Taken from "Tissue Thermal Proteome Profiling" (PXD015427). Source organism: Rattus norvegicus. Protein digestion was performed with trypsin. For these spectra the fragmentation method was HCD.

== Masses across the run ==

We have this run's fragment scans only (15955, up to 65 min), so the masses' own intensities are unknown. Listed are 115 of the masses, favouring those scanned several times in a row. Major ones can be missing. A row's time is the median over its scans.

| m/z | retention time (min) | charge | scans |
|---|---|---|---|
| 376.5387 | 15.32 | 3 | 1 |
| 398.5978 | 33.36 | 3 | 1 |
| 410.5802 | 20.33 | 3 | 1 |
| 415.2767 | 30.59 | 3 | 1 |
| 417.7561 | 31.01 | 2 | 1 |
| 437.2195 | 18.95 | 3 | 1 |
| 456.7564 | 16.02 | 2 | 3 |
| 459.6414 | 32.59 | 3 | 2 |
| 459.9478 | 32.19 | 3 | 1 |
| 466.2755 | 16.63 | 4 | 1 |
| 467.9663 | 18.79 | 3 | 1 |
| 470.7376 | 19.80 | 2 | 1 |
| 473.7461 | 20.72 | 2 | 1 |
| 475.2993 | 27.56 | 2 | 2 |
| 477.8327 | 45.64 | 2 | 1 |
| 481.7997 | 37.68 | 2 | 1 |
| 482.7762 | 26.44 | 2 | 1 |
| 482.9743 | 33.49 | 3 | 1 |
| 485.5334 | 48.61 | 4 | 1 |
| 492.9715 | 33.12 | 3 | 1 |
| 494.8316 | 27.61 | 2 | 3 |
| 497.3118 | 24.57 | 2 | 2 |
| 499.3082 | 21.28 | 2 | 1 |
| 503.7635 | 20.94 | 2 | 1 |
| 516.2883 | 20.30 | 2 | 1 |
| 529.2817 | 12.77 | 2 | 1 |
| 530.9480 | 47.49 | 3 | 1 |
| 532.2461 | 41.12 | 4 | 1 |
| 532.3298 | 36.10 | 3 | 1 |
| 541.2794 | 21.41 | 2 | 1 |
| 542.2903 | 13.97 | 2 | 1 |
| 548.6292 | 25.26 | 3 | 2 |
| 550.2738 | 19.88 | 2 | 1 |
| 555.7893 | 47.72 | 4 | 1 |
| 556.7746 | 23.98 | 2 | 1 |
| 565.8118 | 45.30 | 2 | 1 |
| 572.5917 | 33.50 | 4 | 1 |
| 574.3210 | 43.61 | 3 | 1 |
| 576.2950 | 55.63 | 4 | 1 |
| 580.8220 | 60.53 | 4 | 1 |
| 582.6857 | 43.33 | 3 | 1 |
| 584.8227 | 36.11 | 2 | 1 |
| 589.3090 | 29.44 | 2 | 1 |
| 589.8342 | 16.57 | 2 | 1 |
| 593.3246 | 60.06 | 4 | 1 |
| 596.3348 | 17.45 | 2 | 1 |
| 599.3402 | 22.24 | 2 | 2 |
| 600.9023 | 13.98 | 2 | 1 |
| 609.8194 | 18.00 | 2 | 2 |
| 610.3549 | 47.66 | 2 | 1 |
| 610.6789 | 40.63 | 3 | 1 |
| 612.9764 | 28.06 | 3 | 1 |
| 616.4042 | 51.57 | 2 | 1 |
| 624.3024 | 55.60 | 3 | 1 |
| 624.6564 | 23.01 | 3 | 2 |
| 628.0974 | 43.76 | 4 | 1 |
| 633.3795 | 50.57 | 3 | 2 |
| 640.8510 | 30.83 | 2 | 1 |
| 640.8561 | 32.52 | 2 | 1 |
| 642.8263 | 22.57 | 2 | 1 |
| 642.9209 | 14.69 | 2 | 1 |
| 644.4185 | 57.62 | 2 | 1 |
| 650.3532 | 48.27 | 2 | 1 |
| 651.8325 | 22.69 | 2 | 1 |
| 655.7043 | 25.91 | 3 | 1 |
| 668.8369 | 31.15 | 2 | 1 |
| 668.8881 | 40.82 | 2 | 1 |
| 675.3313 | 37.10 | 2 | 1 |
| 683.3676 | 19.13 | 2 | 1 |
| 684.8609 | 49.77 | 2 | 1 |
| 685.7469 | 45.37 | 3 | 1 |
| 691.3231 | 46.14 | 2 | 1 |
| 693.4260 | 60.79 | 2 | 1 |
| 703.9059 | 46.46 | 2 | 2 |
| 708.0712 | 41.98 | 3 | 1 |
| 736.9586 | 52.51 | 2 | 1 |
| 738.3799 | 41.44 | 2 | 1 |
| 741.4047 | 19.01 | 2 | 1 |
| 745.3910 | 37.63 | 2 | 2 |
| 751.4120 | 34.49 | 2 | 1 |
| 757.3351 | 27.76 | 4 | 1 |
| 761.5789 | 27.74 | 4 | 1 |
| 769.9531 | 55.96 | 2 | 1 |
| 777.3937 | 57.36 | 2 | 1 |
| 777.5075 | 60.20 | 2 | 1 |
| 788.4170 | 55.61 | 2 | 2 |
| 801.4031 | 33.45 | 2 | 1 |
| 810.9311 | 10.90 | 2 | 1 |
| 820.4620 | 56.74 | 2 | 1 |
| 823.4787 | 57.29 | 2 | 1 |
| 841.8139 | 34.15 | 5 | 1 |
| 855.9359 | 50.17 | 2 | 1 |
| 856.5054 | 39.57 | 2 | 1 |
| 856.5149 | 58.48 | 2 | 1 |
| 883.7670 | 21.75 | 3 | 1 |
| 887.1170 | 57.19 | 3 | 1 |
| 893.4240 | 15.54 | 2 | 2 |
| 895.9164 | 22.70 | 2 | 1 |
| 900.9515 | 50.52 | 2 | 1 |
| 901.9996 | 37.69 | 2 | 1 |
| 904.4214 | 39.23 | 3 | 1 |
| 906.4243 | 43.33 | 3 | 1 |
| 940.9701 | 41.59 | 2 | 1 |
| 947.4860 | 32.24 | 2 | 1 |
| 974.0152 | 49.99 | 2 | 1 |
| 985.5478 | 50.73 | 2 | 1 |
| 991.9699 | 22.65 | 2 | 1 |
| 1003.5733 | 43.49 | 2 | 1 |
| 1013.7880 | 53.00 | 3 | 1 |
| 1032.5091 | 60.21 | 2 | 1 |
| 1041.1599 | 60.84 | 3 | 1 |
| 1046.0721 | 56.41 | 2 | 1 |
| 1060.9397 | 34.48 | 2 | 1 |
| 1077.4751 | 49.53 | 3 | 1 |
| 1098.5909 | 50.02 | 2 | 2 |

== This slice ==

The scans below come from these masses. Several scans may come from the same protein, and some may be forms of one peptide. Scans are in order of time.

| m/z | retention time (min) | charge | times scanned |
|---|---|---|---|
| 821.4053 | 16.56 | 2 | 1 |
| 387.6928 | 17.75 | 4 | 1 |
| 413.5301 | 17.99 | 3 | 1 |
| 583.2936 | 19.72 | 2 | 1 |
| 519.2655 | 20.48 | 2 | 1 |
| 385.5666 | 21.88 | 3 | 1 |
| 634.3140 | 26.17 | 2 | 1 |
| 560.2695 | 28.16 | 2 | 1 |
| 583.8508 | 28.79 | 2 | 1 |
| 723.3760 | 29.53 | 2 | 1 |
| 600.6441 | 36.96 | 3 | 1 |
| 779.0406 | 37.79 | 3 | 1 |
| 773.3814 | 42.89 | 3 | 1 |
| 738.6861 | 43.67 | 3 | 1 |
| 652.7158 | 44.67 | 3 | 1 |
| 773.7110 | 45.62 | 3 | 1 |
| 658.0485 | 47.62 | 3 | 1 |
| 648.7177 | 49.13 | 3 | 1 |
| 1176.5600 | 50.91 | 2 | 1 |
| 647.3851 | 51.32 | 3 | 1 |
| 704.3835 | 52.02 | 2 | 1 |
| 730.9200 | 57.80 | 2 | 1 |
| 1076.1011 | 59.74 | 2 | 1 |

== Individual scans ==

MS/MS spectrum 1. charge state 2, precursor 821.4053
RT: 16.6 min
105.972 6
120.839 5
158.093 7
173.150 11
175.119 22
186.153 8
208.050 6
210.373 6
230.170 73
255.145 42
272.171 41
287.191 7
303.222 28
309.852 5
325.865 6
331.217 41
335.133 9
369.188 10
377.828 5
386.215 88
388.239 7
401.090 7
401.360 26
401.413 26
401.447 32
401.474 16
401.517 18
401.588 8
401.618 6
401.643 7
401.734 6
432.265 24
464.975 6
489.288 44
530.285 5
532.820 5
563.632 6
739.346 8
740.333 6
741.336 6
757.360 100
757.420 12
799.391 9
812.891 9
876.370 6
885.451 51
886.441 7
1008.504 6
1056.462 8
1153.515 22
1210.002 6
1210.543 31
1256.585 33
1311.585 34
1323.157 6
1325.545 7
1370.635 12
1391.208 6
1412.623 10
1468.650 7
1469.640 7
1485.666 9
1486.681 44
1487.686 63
Peaks accounted for: 757.36 -> y6; 386.22 -> y3; 230.17 -> tag ion; 885.45 -> b7; 489.29 -> b3; 255.15 -> y2-NH3; 272.17 -> y2; 331.22 -> b1; 1311.59 -> y12; 1256.59 -> b10; 1210.54 -> y11; 303.22 -> a1; 432.27 -> b2; 1153.52 -> y10; 175.12 -> y1; 1370.64 -> b11; 369.19 -> y3-NH3; 812.89 -> parent-NH3^2+; 739.35 -> y6-H2O; 1056.46 -> y9; 158.09 -> y1-NH3; 740.33 -> y6-NH3
Putative peptide: (tmt)-TTGPPSDQQDNPR
Chance of being right: 0.99
Could also be: none found
Source protein: Neuferricin (Cyb5d2, Q6AY62)

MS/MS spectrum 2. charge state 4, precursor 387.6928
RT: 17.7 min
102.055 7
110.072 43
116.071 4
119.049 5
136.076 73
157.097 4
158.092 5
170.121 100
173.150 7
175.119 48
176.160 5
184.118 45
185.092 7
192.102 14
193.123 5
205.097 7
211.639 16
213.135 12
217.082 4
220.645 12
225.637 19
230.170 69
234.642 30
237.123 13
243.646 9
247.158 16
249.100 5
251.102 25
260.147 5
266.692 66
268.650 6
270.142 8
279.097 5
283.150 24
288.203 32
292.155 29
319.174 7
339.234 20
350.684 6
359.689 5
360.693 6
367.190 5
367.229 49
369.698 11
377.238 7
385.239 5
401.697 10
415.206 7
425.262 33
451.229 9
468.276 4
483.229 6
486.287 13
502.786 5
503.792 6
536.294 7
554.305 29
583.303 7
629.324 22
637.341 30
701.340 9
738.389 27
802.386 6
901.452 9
Peaks accounted for: 136.08 -> Y immonium; 230.17 -> tag ion; 367.23 -> b1; 175.12 -> y1; 184.12 -> b1^2+; 110.07 -> H immonium; 425.26 -> y3; 288.20 -> y2; 637.34 -> y5-CH4SO; 234.64 -> b2^2+; 554.31 -> y4; 292.16 -> b3^2+; 738.39 -> y6-CH4SO; 251.10 -> internal N(deam)Y-CO; 283.15 -> b3-H2O^2+; 339.23 -> a1; 225.64 -> b2-H2O^2+; 213.14 -> y3^2+; 369.70 -> y6-CH4SO^2+; 401.70 -> y6^2+; 701.34 -> y5; 451.23 -> y7-CH4SO^2+; 901.45 -> y7-CH4SO; 102.06 -> E immonium; 536.29 -> y4-H2O; 415.21 -> b5-H2O^2+; 583.30 -> b3; 483.23 -> y7^2+; 802.39 -> y6; 268.65 -> y4-H2O^2+; 158.09 -> y1-NH3; 279.10 -> internal N(deam)Y; 217.08 -> internal TN(deam); 468.28 -> b2
Putative peptide: (tmt)-HTN(deam)YTM(ox)EHIR
Chance of being right: 0.50
Could also be: (tmt)-HTN(deam)YTM(ox)EHLR, 0.50
I/L variants: identical fragment masses.
Source protein: Alpha-actinin-4 (Actn4, Q9QXQ0) (or a close relative)

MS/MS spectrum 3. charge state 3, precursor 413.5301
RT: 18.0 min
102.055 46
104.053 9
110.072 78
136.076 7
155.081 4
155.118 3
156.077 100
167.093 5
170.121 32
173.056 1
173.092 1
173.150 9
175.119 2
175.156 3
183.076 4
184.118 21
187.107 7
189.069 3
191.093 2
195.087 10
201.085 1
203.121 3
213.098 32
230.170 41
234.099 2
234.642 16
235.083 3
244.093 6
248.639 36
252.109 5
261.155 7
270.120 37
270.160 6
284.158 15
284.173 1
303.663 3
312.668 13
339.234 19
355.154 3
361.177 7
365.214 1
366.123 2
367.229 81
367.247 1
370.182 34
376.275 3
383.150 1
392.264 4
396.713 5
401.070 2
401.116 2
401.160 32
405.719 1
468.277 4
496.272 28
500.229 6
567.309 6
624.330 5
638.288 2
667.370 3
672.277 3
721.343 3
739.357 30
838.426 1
Peaks accounted for: 156.08 -> y1; 367.23 -> b1; 110.07 -> H immonium; 102.06 -> E immonium; 230.17 -> tag ion; 270.12 -> y3; 248.64 -> b2^2+; 370.18 -> b5^2+; 213.10 -> y2; 401.16 -> y4; 739.36 -> b5; 496.27 -> b2; 184.12 -> b1^2+; 339.23 -> a1; 284.16 -> b3^2+; 312.67 -> b4^2+; 195.09 -> y2-H2O; 104.05 -> M immonium; 361.18 -> b5-H2O^2+; 567.31 -> b3; 500.23 -> y5; 244.09 -> internal AGD; 624.33 -> b4; 252.11 -> y3-H2O; 468.28 -> a2; 721.34 -> b5-H2O; 303.66 -> b4-H2O^2+; 672.28 -> y7; 189.07 -> internal MG; 383.15 -> y4-H2O; 838.43 -> b6; 173.06 -> internal GD; 201.09 -> y4^2+
Putative peptide: (tmt)-HEAGDVMGGH
Chance of being right: 0.99
Could also be: none found
Source protein: Cathepsin B (Ctsb, P00787)

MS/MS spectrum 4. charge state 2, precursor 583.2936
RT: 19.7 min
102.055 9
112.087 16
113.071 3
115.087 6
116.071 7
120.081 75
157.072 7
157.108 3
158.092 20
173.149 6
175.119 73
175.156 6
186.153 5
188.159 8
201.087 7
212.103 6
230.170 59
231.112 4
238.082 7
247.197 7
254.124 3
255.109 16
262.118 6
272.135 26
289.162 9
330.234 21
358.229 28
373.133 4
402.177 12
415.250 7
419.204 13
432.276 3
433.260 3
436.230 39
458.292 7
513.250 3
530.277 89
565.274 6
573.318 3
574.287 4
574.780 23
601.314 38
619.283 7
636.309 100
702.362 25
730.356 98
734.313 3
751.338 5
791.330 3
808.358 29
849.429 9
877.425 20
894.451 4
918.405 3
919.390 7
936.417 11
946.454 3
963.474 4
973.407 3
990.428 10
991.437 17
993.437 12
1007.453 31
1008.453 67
Peaks accounted for: 636.31 -> y5; 730.36 -> b5; 530.28 -> b3; 120.08 -> F immonium; 175.12 -> y1; 230.17 -> tag ion; 436.23 -> y3; 601.31 -> b4; 808.36 -> y7; 358.23 -> b1; 272.14 -> y2-NH3; 702.36 -> a5; 574.78 -> parent-NH3^2+; 330.23 -> a1; 158.09 -> y1-NH3; 877.43 -> b6; 112.09 -> R-NH3 immonium; 419.20 -> y3-NH3; 102.06 -> E immonium; 289.16 -> y2; 849.43 -> a6; 201.09 -> internal AE; 415.25 -> b2; 619.28 -> y5-NH3; 565.27 -> y4; 262.12 -> internal FN; 751.34 -> y6; 574.29 -> parent-H2O^2+; 373.13 -> internal GDAE; 791.33 -> y7-NH3; 513.25 -> b3-NH3; 157.11 -> y1-H2O; 734.31 -> y6-NH3; 573.32 -> a4
Putative peptide: (tmt)-QGDAEFNR
Chance of being right: 0.99
Could also be: none found
Source protein: Alpha-actinin-4 (Actn4, Q9QXQ0)

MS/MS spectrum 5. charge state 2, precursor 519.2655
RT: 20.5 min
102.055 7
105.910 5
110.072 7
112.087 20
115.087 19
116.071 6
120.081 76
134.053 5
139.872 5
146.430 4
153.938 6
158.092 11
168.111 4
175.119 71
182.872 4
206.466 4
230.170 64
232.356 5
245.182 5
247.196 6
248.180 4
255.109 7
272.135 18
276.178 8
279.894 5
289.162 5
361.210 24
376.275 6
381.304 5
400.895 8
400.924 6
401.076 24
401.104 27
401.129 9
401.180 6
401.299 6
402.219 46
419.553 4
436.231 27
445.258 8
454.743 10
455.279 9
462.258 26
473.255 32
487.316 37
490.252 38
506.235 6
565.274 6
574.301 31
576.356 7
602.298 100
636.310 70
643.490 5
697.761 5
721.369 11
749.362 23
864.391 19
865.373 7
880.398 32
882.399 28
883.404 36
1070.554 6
Relative to scan 4, this peptide measures about 128.06 Da lighter. Shared peaks include that scan's y1, y2, y3, y4 and y5. Moved by the same mass: scan 4's b3 to 402.22 (b2 here), b4 to 473.26 (b3 here), b5 to 602.30 (b4 here), b6 to 749.36 (b5 here).
Peaks accounted for: 602.30 -> b4; 120.08 -> F immonium; 175.12 -> y1; 636.31 -> y5; 230.17 -> tag ion; 402.22 -> b2; 473.26 -> b3; 574.30 -> a4; 436.23 -> y3; 749.36 -> b5; 112.09 -> R-NH3 immonium; 272.14 -> y2-NH3; 721.37 -> a5; 158.09 -> y1-NH3; 445.26 -> a3; 102.06 -> E immonium; 565.27 -> y4; 289.16 -> y2
Putative peptide: (tmt)-GDAEFNR
Chance of being right: 0.98
Could also be: none found
Source protein: Alpha-actinin-4 (Actn4, Q9QXQ0)

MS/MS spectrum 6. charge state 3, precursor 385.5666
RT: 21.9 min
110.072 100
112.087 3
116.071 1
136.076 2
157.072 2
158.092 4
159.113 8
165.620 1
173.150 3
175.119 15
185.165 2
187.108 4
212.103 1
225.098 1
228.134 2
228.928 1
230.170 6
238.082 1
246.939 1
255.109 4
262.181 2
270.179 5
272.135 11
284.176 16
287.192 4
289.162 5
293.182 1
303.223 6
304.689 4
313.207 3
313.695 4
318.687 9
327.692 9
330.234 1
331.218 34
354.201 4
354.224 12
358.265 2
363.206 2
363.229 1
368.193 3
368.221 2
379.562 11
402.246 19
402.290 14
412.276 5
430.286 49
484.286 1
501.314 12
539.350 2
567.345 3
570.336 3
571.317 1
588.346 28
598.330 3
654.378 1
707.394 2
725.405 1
Peaks accounted for: 110.07 -> H immonium; 430.29 -> b2; 331.22 -> b1; 588.35 -> y5; 402.25 -> y3; 284.18 -> b3^2+; 175.12 -> y1; 402.29 -> a2; 501.31 -> y4; 379.56 -> parent-H2O^3+; 272.14 -> y2-NH3; 318.69 -> b4-H2O^2+; 327.69 -> b4^2+; 159.11 -> internal SV-CO; 230.17 -> tag ion; 303.22 -> a1; 289.16 -> y2; 412.28 -> b2-H2O; 354.20 -> y6-H2O^2+; 187.11 -> internal SV; 158.09 -> y1-NH3; 567.35 -> b3; 112.09 -> R-NH3 immonium; 570.34 -> y5-H2O; 228.13 -> internal IN; 368.22 -> b5-H2O^2+; 363.21 -> y6^2+; 539.35 -> a3; 707.39 -> y6-H2O; 725.41 -> y6; 225.10 -> internal HS; 571.32 -> y5-NH3; 654.38 -> b4; 484.29 -> y4-NH3
Putative peptide: (tmt)-TVHSVINR
Chance of being right: 0.90
Could also be: (tmt)-TVHSVLNR, 0.10
I/L variants: identical fragment masses.
Source protein: Polypeptide N-acetylgalactosaminyltransferase 1 (Galnt1, Q10473) (or a close relative)

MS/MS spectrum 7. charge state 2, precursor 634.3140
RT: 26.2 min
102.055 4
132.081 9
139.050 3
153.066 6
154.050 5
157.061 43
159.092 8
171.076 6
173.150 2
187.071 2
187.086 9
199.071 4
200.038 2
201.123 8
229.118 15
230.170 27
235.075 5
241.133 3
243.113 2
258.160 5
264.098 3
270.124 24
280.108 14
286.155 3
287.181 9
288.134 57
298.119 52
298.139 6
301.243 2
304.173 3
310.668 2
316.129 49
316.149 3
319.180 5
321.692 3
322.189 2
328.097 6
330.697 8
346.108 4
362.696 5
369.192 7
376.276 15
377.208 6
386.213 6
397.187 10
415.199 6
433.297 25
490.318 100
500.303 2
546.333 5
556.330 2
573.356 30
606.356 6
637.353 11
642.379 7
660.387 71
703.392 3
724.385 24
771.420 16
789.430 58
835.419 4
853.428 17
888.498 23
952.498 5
Peaks accounted for: 490.32 -> y3; 660.39 -> y5-CH4SO; 789.43 -> y6-CH4SO; 288.13 -> a2; 298.12 -> b2-H2O; 316.13 -> b2; 573.36 -> y4-CH4SO; 230.17 -> tag ion; 433.30 -> y2; 724.39 -> y5; 888.50 -> y7-CH4SO; 853.43 -> y6; 376.28 -> y1; 229.12 -> internal VE; 637.35 -> y4; 397.19 -> b3-H2O; 287.18 -> y4-CH4SO^2+; 159.09 -> W immonium; 330.70 -> y5-CH4SO^2+; 201.12 -> internal VE-CO; 298.14 -> internal VES-H2O; 415.20 -> b3; 235.08 -> internal SM(ox); 952.50 -> y7; 362.70 -> y5^2+; 258.16 -> internal WV-CO; 319.18 -> y4^2+; 102.06 -> a1; 835.42 -> y6-H2O; 316.15 -> internal VES; 286.16 -> internal WV; 310.67 -> y4-NH3^2+
Putative peptide: EWVESM(ox)GGK(tmt)
Chance of being right: 0.99
Could also be: none found
Source protein: Hsc70-interacting protein (St13, P50503)

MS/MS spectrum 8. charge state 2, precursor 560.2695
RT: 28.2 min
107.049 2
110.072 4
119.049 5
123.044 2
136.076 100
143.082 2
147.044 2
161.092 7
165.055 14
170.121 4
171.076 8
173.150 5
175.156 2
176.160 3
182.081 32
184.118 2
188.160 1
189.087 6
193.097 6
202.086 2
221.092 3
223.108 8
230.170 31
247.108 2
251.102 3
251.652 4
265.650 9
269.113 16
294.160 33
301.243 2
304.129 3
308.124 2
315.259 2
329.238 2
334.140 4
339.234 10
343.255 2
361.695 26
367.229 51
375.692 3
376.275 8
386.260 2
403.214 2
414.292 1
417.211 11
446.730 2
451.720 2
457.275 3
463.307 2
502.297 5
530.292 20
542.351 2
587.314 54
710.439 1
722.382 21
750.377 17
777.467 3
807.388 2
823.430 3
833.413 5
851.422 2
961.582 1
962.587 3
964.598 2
Peaks accounted for: 136.08 -> Y immonium; 587.31 -> b3; 367.23 -> b1; 182.08 -> y1; 230.17 -> tag ion; 722.38 -> a4; 530.29 -> b2; 750.38 -> b4; 269.11 -> y2; 417.21 -> b5-H2O^2+; 339.23 -> a1; 171.08 -> internal TS-H2O; 161.09 -> internal TS-CO; 193.10 -> internal YG-CO; 189.09 -> internal TS; 833.41 -> b5-H2O; 502.30 -> a2; 110.07 -> H immonium; 221.09 -> internal YG; 375.69 -> b4^2+; 823.43 -> a5; 251.10 -> y2-H2O; 851.42 -> b5
Putative peptide: (tmt)-HYGYTSY
Chance of being right: 0.99
Could also be: none found
Source protein: Cathepsin B (Ctsb, P00787)

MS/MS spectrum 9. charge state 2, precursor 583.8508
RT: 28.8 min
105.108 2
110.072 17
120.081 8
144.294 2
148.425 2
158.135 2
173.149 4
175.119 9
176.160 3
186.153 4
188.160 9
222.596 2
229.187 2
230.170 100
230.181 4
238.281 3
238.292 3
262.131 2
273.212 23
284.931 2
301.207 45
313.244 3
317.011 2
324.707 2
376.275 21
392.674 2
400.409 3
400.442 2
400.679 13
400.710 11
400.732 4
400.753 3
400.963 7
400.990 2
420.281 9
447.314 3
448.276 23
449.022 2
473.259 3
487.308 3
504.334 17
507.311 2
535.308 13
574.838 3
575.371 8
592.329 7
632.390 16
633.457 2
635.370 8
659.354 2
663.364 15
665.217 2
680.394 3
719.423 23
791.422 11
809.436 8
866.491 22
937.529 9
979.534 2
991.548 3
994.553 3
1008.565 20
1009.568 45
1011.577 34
Peaks accounted for: 230.17 -> tag ion; 301.21 -> b1; 719.42 -> y5; 448.28 -> b2; 273.21 -> a1; 866.49 -> y6; 376.28 -> y1; 504.33 -> y2; 632.39 -> y4; 663.36 -> b5; 535.31 -> b3; 791.42 -> b6; 420.28 -> a2; 575.37 -> y3; 120.08 -> F immonium; 635.37 -> a5; 592.33 -> b4; 487.31 -> y2-NH3; 507.31 -> a3
Putative peptide: (tmt)-AFSGAQK(tmt)
Chance of being right: 0.99
Could also be: none found
Source protein: Alpha-actinin-4 (Actn4, Q9QXQ0) (or a close relative)

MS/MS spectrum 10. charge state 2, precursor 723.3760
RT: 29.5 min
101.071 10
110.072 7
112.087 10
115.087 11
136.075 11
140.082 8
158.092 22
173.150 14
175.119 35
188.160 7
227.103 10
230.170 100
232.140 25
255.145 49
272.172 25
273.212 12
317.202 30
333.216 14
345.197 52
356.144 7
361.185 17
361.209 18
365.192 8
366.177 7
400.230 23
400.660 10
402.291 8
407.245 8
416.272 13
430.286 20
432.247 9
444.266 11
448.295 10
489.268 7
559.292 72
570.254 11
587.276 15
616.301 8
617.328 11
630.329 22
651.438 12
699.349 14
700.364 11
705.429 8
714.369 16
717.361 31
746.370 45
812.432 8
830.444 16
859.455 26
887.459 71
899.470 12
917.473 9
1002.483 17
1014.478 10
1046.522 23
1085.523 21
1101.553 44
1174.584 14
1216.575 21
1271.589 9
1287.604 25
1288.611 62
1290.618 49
Peaks accounted for: 230.17 -> tag ion; 559.29 -> b3; 887.46 -> y8; 345.20 -> b1; 255.15 -> y2-NH3; 1101.55 -> y10; 175.12 -> y1; 717.36 -> b5; 317.20 -> a1; 272.17 -> y2; 1046.52 -> b8; 400.23 -> y3; 630.33 -> b4; 158.09 -> y1-NH3; 1002.48 -> y9; 830.44 -> b6; 714.37 -> parent-H2O^2+; 699.35 -> b5-H2O; 1174.58 -> b9; 416.27 -> a2; 899.47 -> b7-H2O; 444.27 -> b2; 112.09 -> R-NH3 immonium; 101.07 -> Q immonium; 917.47 -> b7; 616.30 -> y5; 812.43 -> b6-H2O
Putative peptide: (tmt)-DVDASLSEQPR
Chance of being right: 0.99
Could also be: none found
Source protein: Signal peptide peptidase-like 2B (Sppl2b, Q5PQL3)

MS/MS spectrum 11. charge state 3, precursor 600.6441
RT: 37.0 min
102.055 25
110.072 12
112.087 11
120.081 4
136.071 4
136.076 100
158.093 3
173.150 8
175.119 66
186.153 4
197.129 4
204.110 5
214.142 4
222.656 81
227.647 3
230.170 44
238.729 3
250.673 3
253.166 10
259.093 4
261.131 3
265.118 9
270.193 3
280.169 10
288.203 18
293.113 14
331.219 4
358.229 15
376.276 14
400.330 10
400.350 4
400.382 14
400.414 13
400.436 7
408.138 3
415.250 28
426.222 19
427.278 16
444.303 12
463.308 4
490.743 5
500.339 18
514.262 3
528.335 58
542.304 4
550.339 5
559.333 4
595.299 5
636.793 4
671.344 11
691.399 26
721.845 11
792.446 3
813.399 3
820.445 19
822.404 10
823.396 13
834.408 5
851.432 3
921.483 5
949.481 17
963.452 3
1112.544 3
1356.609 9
Peaks accounted for: 136.08 -> Y immonium; 222.66 -> y3^2+; 175.12 -> y1; 528.34 -> b3; 230.17 -> tag ion; 415.25 -> b2; 691.40 -> b4; 102.06 -> E immonium; 820.45 -> b5; 426.22 -> y6^2+; 500.34 -> a3; 949.48 -> b6; 427.28 -> y3-NH3; 358.23 -> b1; 293.11 -> internal YE; 444.30 -> y3; 671.34 -> y5-NH3; 721.85 -> y11^2+; 112.09 -> R-NH3 immonium; 280.17 -> y4^2+; 265.12 -> internal YE-CO; 1356.61 -> b9; 490.74 -> y7^2+; 921.48 -> a6; 834.41 -> y6-NH3; 214.14 -> y3-NH3^2+; 636.79 -> y9^2+; 542.30 -> y4-NH3; 559.33 -> y4; 259.09 -> internal EE; 331.22 -> y2; 514.26 -> internal EDIR; 963.45 -> y7-NH3; 851.43 -> y6; 408.14 -> internal YED; 270.19 -> internal IR; 158.09 -> y1-NH3; 792.45 -> a5; 1112.54 -> b7; 813.40 -> b11^2+
Putative peptide: (tmt)-QGIYEEYEDIRR
Chance of being right: 0.99
Could also be: none found
Source protein: Tyrosine-protein phosphatase non-receptor type 9 (Ptpn9, Q641Z2)

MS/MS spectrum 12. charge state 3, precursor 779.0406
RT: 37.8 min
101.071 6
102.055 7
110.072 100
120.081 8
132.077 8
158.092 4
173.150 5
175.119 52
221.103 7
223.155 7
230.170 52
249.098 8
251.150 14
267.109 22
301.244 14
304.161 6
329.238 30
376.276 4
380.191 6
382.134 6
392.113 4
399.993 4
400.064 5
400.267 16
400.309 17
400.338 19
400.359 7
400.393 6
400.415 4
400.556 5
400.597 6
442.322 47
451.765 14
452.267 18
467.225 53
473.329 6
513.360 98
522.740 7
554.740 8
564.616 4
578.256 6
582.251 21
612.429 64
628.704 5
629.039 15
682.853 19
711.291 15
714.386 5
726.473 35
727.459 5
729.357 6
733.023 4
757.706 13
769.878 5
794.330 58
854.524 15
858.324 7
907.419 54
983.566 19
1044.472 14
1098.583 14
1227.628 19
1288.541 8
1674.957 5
Peaks accounted for: 110.07 -> H immonium; 513.36 -> b3; 612.43 -> b4; 794.33 -> y6-CH4SO; 907.42 -> y7-CH4SO; 467.23 -> y3; 230.17 -> tag ion; 175.12 -> y1; 442.32 -> b2; 726.47 -> b5; 329.24 -> b1; 267.11 -> internal EH; 582.25 -> y4; 1227.63 -> b9; 983.57 -> b7; 682.85 -> b10^2+; 854.52 -> b6; 711.29 -> y5; 251.15 -> internal HL; 301.24 -> a1; 1044.47 -> y8-CH4SO; 757.71 -> parent-CH4SO^3+; 249.10 -> internal EH-H2O; 1288.54 -> y10-CH4SO; 554.74 -> y8^2+; 858.32 -> y6; 223.16 -> internal HL-CO; 522.74 -> y8-CH4SO^2+; 102.06 -> E immonium; 101.07 -> Q immonium; 382.13 -> internal N(deam)EH; 380.19 -> internal EHL; 304.16 -> y2; 158.09 -> y1-NH3; 392.11 -> internal M(ox)ED
Putative peptide: (tmt)-VLAVNQEN(deam)EHLM(ox)EDYER
Chance of being right: 0.99
Could also be: none found
Source protein: Alpha-actinin-4 (Actn4, Q9QXQ0)

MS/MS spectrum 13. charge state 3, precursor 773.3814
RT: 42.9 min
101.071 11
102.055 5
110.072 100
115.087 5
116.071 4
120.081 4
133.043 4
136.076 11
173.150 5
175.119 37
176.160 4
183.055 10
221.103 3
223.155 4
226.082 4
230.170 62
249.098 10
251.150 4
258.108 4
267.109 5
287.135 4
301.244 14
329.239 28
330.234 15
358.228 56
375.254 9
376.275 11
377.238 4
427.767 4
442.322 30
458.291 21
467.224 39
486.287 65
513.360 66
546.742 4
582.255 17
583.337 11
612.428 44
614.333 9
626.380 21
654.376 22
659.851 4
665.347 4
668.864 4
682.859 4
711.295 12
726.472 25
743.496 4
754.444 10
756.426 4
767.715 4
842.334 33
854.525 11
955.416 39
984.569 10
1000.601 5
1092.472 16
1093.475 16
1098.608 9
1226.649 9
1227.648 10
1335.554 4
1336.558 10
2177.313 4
Relative to scan 12, the neutral mass is about 16.98 Da lighter. Recurring here: scan 12's b3, b4, b5, b6, y1, y3, y4 and y5.
Peaks accounted for: 110.07 -> H immonium; 513.36 -> b3; 230.17 -> tag ion; 612.43 -> b4; 955.42 -> y7; 467.22 -> y3; 175.12 -> y1; 842.33 -> y6; 442.32 -> b2; 329.24 -> b1; 726.47 -> b5; 582.26 -> y4; 1093.48 -> y8 M+1; 1092.47 -> y8; 301.24 -> a1; 711.30 -> y5; 101.07 -> Q immonium; 136.08 -> Y immonium; 854.53 -> b6; 1227.65 -> b9 M+1; 249.10 -> internal EH-H2O; 1226.65 -> b9; 102.06 -> E immonium; 267.11 -> internal EH; 287.14 -> y2-NH3; 251.15 -> internal HL; 1335.55 -> y10; 223.16 -> internal HL-CO; 258.11 -> internal QE; 546.74 -> y8^2+
Putative peptide: (tmt)-VLAVNQENEHLMEDYER
Chance of being right: 0.99
Could also be: none found
Source protein: Alpha-actinin-4 (Actn4, Q9QXQ0)

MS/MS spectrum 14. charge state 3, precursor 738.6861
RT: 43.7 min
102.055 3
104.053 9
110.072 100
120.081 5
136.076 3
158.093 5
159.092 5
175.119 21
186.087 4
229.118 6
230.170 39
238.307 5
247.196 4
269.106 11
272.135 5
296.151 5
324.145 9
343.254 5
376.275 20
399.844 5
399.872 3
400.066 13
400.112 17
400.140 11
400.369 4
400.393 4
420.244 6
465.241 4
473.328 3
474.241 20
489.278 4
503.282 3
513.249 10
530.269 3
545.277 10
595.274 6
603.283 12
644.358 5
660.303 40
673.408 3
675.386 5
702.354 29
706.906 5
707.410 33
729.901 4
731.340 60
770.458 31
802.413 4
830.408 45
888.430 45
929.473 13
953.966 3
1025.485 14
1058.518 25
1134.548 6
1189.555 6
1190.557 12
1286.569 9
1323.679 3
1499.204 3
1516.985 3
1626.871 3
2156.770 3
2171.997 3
Peaks accounted for: 110.07 -> H immonium; 731.34 -> b5; 888.43 -> y7; 830.41 -> b6; 660.30 -> b4; 230.17 -> tag ion; 702.35 -> y6; 1058.52 -> b8; 175.12 -> y1; 474.24 -> y4; 1025.49 -> y8; 929.47 -> b7; 603.28 -> y5; 269.11 -> internal MH; 545.28 -> b3; 513.25 -> y8^2+; 324.15 -> internal HW; 104.05 -> M immonium; 229.12 -> internal VE; 1189.56 -> b9; 159.09 -> W immonium; 272.14 -> y2-NH3; 158.09 -> y1-NH3; 296.15 -> internal HW-CO; 802.41 -> a6; 186.09 -> internal GQ; 102.06 -> E immonium
Putative peptide: (tmt)-EADDAVVEMHWVEGQNR
Chance of being right: 0.99
Could also be: none found
Source protein: U6 small nuclear RNA (adenine-(43)-N(6))-methyltransferase (Mettl16, D3Z9M1)

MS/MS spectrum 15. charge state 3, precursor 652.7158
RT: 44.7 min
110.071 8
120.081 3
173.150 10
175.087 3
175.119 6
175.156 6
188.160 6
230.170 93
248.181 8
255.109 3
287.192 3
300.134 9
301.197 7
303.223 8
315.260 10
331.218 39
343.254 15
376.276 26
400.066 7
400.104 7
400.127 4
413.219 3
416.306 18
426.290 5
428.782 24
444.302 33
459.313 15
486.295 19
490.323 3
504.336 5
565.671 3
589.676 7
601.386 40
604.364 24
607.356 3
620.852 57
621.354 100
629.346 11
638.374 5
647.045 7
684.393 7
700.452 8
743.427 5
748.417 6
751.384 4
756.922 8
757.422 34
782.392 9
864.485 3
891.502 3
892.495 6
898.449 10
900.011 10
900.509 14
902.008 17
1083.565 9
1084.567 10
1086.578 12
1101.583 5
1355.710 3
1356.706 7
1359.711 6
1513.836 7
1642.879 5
Peaks accounted for: 230.17 -> tag ion; 601.39 -> y3; 331.22 -> b1; 444.30 -> b2; 376.28 -> y1; 428.78 -> y5^2+; 486.30 -> y6^2+; 416.31 -> a2; 303.22 -> a1; 756.92 -> y10^2+; 700.45 -> y4; 301.20 -> y3^2+; 647.05 -> parent-NH3^3+; 504.34 -> y2; 743.43 -> b4; 426.29 -> b2-H2O; 607.36 -> y8^2+; 413.22 -> internal IPW(ox)
Putative peptide: (tmt)-TIPW(ox)LEDRVPQK(tmt)
Chance of being right: 0.45
Could also be: (tmt)-TIP(ox)WLEDRVPQK(tmt), 0.30; other, 0.25
Localization is not certain.
Source protein: Alpha-actinin-4 (Actn4, Q9QXQ0), if the peptide is right

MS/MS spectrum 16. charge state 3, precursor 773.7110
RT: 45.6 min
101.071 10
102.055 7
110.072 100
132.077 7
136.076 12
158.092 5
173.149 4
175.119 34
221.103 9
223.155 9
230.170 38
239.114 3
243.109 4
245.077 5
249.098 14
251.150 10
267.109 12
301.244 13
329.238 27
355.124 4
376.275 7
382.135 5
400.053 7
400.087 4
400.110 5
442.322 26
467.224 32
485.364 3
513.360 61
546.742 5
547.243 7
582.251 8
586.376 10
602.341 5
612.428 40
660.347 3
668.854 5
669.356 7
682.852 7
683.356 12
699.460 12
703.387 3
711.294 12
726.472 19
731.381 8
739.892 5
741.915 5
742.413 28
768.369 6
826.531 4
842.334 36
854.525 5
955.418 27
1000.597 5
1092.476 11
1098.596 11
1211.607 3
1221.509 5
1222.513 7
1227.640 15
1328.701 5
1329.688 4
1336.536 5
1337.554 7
Relative to scan 13, this peptide measures about 0.99 Da heavier. Shared peaks include that scan's y1, y3, y4, y5, y6, y7, y8 and y8^2+. Moved by the same mass: scan 13's b9 to 1227.64, y10 to 1336.54.
Peaks accounted for: 110.07 -> H immonium; 513.36 -> b3; 612.43 -> b4; 230.17 -> tag ion; 842.33 -> y6; 175.12 -> y1; 467.22 -> y3; 329.24 -> b1; 955.42 -> y7; 442.32 -> b2; 726.47 -> b5; 1227.64 -> b9; 249.10 -> internal EH-H2O; 301.24 -> a1; 136.08 -> Y immonium; 267.11 -> internal EH; 711.29 -> y5; 1092.48 -> y8; 1098.60 -> b8; 251.15 -> internal HL; 101.07 -> Q immonium; 223.16 -> internal HL-CO; 582.25 -> y4; 102.06 -> E immonium; 1222.51 -> y9 M+1; 682.85 -> b10^2+; 854.53 -> b6; 158.09 -> y1-NH3; 245.08 -> internal EN(deam); 382.14 -> internal N(deam)EH; 546.74 -> y8^2+; 1221.51 -> y9; 1336.54 -> y10; 243.11 -> internal NQ; 826.53 -> a6; 239.11 -> internal EH-CO; 485.36 -> a3
Putative peptide: (tmt)-VLAVNQEN(deam)EHLMEDYER
Chance of being right: 0.99
Could also be: none found
Source protein: Alpha-actinin-4 (Actn4, Q9QXQ0)

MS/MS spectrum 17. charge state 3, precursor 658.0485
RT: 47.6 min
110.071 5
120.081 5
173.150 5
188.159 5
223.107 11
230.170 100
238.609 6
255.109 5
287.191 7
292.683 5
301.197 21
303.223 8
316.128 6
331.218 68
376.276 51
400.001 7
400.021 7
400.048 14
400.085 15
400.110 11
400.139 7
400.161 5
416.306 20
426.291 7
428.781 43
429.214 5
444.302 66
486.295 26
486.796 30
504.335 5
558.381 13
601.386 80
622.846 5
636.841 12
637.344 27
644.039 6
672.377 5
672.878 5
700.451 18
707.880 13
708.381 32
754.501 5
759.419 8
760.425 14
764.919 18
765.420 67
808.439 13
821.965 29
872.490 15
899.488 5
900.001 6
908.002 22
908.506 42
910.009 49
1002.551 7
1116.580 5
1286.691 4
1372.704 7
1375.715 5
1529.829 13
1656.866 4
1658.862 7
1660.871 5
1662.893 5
Peaks accounted for: 230.17 -> tag ion; 601.39 -> y3; 331.22 -> b1; 444.30 -> b2; 376.28 -> y1; 428.78 -> y5^2+; 486.80 -> y6^2+ M+1; 486.30 -> y6^2+; 301.20 -> y3^2+; 416.31 -> a2; 700.45 -> y4; 764.92 -> y10^2+; 707.88 -> y9-NH3^2+; 636.84 -> b8^2+; 303.22 -> a1; 759.42 -> b4; 426.29 -> b2-H2O; 316.13 -> internal PW(diox); 1116.58 -> b7; 292.68 -> y3-NH3^2+; 504.34 -> y2; 429.21 -> internal IPW(diox)
Putative peptide: (tmt)-TIPW(diox)LEDRVPQK(tmt)
Chance of being right: 0.90
Could also be: none found
Source protein: Alpha-actinin-4 (Actn4, Q9QXQ0)

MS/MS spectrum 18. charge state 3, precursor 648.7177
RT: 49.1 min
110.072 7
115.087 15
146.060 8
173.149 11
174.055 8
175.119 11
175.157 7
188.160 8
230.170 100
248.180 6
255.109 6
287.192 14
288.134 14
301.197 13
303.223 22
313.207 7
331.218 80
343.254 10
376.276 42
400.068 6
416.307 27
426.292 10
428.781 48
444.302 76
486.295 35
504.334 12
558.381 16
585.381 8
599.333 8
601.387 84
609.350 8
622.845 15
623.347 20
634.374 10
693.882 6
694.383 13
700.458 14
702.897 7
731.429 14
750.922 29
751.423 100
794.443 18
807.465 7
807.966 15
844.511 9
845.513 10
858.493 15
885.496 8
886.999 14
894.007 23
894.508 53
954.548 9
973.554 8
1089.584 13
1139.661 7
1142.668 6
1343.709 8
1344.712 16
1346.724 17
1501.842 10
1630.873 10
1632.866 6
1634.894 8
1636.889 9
Against scan 17, this peptide measures about 27.99 Da lighter. The peaks in common include that scan's b2, y1, y2, y3, y3^2+, y4, y5^2+ and y6^2+. Shifted by that mass, divided by the ion's charge: scan 17's b4 to 731.43, b8^2+ to 622.85, y10^2+ to 750.92.
Peaks accounted for: 230.17 -> tag ion; 601.39 -> y3; 331.22 -> b1; 444.30 -> b2; 428.78 -> y5^2+; 376.28 -> y1; 486.30 -> y6^2+; 750.92 -> y10^2+; 416.31 -> a2; 303.22 -> a1; 623.35 -> b8^2+ M+1; 622.85 -> b8^2+; 731.43 -> b4; 700.46 -> y4; 288.13 -> internal PW(kyn); 301.20 -> y3^2+; 504.33 -> y2; 426.29 -> b2-H2O; 845.51 -> b5 M+1; 844.51 -> b5; 954.55 -> y6-NH3; 973.55 -> b6; 807.47 -> y11^2+; 693.88 -> y9-NH3^2+
Putative peptide: (tmt)-TIPW(kyn)LEDRVPQK(tmt)
Chance of being right: 0.90
Could also be: none found
Source protein: Alpha-actinin-4 (Actn4, Q9QXQ0)

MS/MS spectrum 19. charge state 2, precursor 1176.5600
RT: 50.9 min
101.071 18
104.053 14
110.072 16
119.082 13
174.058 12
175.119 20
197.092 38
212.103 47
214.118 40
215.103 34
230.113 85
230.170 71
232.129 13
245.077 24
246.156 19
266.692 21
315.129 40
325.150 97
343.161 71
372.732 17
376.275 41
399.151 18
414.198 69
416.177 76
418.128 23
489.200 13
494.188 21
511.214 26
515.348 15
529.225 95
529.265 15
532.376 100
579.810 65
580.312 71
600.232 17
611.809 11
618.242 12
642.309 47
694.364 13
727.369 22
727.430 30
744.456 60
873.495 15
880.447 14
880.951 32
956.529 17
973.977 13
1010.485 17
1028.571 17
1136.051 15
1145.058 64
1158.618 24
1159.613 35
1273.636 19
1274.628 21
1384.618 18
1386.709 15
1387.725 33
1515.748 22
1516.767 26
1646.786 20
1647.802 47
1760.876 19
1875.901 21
Peaks accounted for: 532.38 -> y2; 325.15 -> b3-H2O; 529.23 -> b5; 416.18 -> internal TQAD; 343.16 -> b3; 230.17 -> tag ion; 414.20 -> b4; 744.46 -> y4; 642.31 -> b6; 376.28 -> y1; 315.13 -> internal QAD; 197.09 -> b2-H2O; 215.10 -> b2; 727.43 -> y4-NH3; 511.21 -> b5-H2O; 1158.62 -> y8-CH4SO; 1274.63 -> y9-CH4SO M+1; 1273.64 -> y9-CH4SO; 101.07 -> Q immonium; 873.50 -> y5; 515.35 -> y2-NH3; 104.05 -> M immonium; 489.20 -> internal DLME
Putative peptide: (ac)-ATQADLMELDM(ox)AMEPDRK(tmt)
Chance of being right: 0.75
Could also be: (ac)-ATQADLMELDMAM(ox)EPDRK(tmt), 0.20
Localization is not certain.
Source protein: Catenin beta-1 (Ctnnb1, Q9WU82)

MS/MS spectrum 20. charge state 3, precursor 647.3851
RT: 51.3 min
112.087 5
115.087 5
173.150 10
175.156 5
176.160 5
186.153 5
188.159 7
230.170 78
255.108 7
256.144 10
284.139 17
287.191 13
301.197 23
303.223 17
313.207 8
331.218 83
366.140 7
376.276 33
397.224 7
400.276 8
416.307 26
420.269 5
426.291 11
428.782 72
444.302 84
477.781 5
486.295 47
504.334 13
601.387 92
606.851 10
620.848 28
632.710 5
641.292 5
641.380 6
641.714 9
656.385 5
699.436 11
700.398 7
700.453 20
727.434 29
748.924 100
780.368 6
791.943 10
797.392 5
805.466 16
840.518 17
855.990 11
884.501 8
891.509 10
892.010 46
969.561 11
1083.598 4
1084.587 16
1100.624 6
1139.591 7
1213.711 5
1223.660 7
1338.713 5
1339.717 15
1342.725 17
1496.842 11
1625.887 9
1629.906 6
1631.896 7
Compared with scan 18, this peptide measures about 4.00 Da lighter. Shared peaks include scan 18's b2, y1, y2, y3, y3^2+, y4, y5^2+ and y6^2+. Shifted by that mass, divided by the ion's charge: scan 18's b4 to 727.43, b5 to 840.52, b6 to 969.56, b8^2+ to 620.85, y10^2+ to 748.92.
Peaks accounted for: 748.92 -> y10^2+; 601.39 -> y3; 444.30 -> b2; 331.22 -> b1; 230.17 -> tag ion; 428.78 -> y5^2+; 486.30 -> y6^2+; 376.28 -> y1; 727.43 -> b4; 620.85 -> b8^2+; 416.31 -> a2; 301.20 -> y3^2+; 700.45 -> y4; 284.14 -> internal PW; 840.52 -> b5; 303.22 -> a1; 805.47 -> y11^2+; 1084.59 -> b7; 504.33 -> y2; 699.44 -> a4; 969.56 -> b6; 1496.84 -> y10; 426.29 -> b2-H2O; 256.14 -> internal PW-CO; 641.71 -> parent-NH3^3+; 700.40 -> y9^2+; 397.22 -> internal IPW; 1223.66 -> b8-NH3; 641.38 -> parent-H2O^3+; 1100.62 -> y7; 641.29 -> internal PWLED; 797.39 -> internal PWLEDR; 420.27 -> y5-NH3^2+; 1213.71 -> y8; 477.78 -> y6-NH3^2+; 112.09 -> R-NH3 immonium; 1083.60 -> y7-NH3
Putative peptide: (tmt)-TIPWLEDRVPQK(tmt)
Chance of being right: 0.99
Could also be: none found
Source protein: Alpha-actinin-4 (Actn4, Q9QXQ0)

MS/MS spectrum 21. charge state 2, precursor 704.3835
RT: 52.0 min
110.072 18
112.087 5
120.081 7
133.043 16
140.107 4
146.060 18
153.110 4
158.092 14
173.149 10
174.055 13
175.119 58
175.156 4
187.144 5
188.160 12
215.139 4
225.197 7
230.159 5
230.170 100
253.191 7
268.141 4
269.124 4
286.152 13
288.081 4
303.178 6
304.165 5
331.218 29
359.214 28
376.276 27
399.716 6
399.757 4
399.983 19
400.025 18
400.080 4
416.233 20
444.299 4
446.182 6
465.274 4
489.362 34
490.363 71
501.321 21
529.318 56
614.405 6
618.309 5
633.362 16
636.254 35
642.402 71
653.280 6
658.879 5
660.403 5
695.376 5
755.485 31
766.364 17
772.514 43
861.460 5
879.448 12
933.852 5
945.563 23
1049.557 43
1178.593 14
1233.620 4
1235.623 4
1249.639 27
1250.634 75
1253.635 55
Peaks accounted for: 230.17 -> tag ion; 642.40 -> b4; 175.12 -> y1; 529.32 -> b3; 1049.56 -> y8; 636.25 -> y4-NH3; 755.49 -> b5; 331.22 -> a1; 359.21 -> b1; 945.56 -> b6; 501.32 -> a3; 416.23 -> b2; 766.36 -> y5; 133.04 -> C(cam) immonium; 158.09 -> y1-NH3; 286.15 -> y2-NH3; 879.45 -> y6; 303.18 -> y2; 614.41 -> a4; 446.18 -> y3-NH3; 653.28 -> y4; 112.09 -> R-NH3 immonium; 695.38 -> parent-H2O^2+; 304.17 -> internal LW(kyn)
Putative peptide: (tmt)-EGLLLW(kyn)C(cam)QR
Chance of being right: 0.90
Could also be: none found
Source protein: Alpha-actinin-4 (Actn4, Q9QXQ0) (or a close relative)

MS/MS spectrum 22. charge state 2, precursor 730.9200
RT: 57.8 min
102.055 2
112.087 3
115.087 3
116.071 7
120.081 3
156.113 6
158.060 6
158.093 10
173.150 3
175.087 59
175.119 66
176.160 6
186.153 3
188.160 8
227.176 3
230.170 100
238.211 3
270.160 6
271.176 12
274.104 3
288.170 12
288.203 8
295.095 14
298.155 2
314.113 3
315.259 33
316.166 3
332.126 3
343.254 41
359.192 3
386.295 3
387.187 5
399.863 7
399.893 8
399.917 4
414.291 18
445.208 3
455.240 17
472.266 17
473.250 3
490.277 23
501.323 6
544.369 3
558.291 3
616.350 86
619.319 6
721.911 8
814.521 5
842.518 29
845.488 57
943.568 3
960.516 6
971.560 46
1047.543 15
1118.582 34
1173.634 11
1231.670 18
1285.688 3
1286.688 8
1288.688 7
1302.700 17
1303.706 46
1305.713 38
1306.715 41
Peaks accounted for: 230.17 -> tag ion; 616.35 -> b4; 175.12 -> y1; 845.49 -> y6; 971.56 -> b7; 343.25 -> b1; 1118.58 -> y9; 315.26 -> a1; 842.52 -> b6; 490.28 -> y3; 414.29 -> b2; 472.27 -> y3-H2O; 1047.54 -> y8; 271.18 -> y2-NH3; 288.17 -> internal W(ox)I-CO; 1173.63 -> b8; 158.09 -> y1-NH3; 721.91 -> parent-H2O^2+; 288.20 -> y2; 960.52 -> y7; 619.32 -> y4; 501.32 -> b3; 814.52 -> a6; 387.19 -> internal ASDL; 473.25 -> y3-NH3; 445.21 -> internal LEW(ox); 558.29 -> internal LLEW(ox); 332.13 -> internal EW(ox); 316.17 -> internal W(ox)I; 314.11 -> internal EW(ox)-H2O; 227.18 -> internal LL; 274.10 -> internal ASD; 386.30 -> a2; 943.57 -> a7; 112.09 -> R-NH3 immonium; 102.06 -> E immonium
Putative peptide: (tmt)-LASDLLEW(ox)IR
Chance of being right: 0.90
Could also be: none found
Source protein: Alpha-actinin-4 (Actn4, Q9QXQ0) (or a close relative)

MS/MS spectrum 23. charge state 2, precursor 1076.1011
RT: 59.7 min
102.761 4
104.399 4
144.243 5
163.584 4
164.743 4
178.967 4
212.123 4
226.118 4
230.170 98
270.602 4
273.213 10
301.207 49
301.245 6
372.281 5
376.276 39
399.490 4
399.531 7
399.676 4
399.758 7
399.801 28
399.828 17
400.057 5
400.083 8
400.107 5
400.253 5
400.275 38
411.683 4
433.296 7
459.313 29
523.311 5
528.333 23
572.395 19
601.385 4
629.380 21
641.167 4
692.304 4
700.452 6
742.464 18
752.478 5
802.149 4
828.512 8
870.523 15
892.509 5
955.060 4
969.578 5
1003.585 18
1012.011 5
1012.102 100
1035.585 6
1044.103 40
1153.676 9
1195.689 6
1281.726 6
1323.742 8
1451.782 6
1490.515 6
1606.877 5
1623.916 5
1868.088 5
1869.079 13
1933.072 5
Peaks accounted for: 230.17 -> tag ion; 301.21 -> b1; 1044.10 -> parent-CH4SO^2+; 376.28 -> y1; 400.28 -> b2; 459.31 -> y2-CH4SO; 528.33 -> b3; 629.38 -> b4; 572.40 -> y3-CH4SO; 742.46 -> b5; 870.52 -> b6; 273.21 -> a1; 828.51 -> y5-CH4SO; 1323.74 -> b10-CH4SO; 1195.69 -> b9-CH4SO; 700.45 -> y4-CH4SO; 892.51 -> y5; 372.28 -> a2; 523.31 -> y2; 601.39 -> a4
Putative peptide: (tmt)-AVQTLQM(ox)ELQQIM(ox)K(tmt)
Chance of being right: 0.99
Could also be: none found
Source protein: Glutamine--fructose-6-phosphate aminotransferase [isomerizing] 1 (Gfpt1, P82808)

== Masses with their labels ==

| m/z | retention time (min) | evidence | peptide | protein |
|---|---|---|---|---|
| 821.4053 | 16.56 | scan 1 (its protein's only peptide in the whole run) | (tmt)-TTGPPSDQQDNPR | Cyb5d2 (rests on one peptide) |
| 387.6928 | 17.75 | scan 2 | (tmt)-HTN(deam)YTM(ox)EHIR (I or L uncertain) | Actn4 (or a close relative) |
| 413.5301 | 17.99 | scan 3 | (tmt)-HEAGDVMGGH | Ctsb |
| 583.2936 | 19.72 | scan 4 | (tmt)-QGDAEFNR | Actn4 |
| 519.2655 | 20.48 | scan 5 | (tmt)-GDAEFNR | Actn4 |
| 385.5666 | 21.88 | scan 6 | (tmt)-TVHSVINR | Galnt1 (or a close relative) |
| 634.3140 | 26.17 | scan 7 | EWVESM(ox)GGK(tmt) | St13 |
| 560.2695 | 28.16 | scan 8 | (tmt)-HYGYTSY | Ctsb |
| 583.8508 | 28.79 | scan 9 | (tmt)-AFSGAQK(tmt) | Actn4 (or a close relative) |
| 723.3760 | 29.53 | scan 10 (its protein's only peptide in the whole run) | (tmt)-DVDASLSEQPR | Sppl2b (rests on one peptide) |
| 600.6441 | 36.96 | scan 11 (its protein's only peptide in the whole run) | (tmt)-QGIYEEYEDIRR | Ptpn9 (rests on one peptide) |
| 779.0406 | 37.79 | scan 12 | (tmt)-VLAVNQEN(deam)EHLM(ox)EDYER | Actn4 |
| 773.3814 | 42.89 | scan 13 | (tmt)-VLAVNQENEHLMEDYER | Actn4 |
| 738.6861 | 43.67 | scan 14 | (tmt)-EADDAVVEMHWVEGQNR | Mettl16 |
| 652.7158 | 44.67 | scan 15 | (tmt)-TIPW(ox)LEDRVPQK(tmt) (only a guess) | Actn4, if the peptide is right |
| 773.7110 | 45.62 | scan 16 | (tmt)-VLAVNQEN(deam)EHLMEDYER | Actn4 |
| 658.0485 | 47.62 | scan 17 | (tmt)-TIPW(diox)LEDRVPQK(tmt) | Actn4 |
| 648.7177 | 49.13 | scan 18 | (tmt)-TIPW(kyn)LEDRVPQK(tmt) | Actn4 |
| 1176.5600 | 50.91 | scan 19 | (ac)-ATQADLMELDM(ox)AMEPDRK(tmt) (site uncertain) | Ctnnb1 |
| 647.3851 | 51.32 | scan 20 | (tmt)-TIPWLEDRVPQK(tmt) | Actn4 |
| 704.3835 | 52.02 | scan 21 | (tmt)-EGLLLW(kyn)C(cam)QR | Actn4 (or a close relative) |
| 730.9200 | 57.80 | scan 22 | (tmt)-LASDLLEW(ox)IR | Actn4 (or a close relative) |
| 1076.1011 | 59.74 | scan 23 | (tmt)-AVQTLQM(ox)ELQQIM(ox)K(tmt) | Gfpt1 |

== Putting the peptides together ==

- Scans 2, 4, 5, 9, 12, 13, 16, 17, 18, 20, 21 and 22: 8 peptides of Alpha-actinin-4 (Actn4, Q9QXQ0). These scans cover residues 167-175, 267-273, 284-310, 312-323, 724-733 and 806-813 of its 911 residues. 4 of the peptides could also come from a close relative. Scan 15 may belong here too.
- Scans 3 and 8: 2 peptides of Cathepsin B (Ctsb, P00787). These scans cover residues 224-230 and 269-278 of its 339 residues.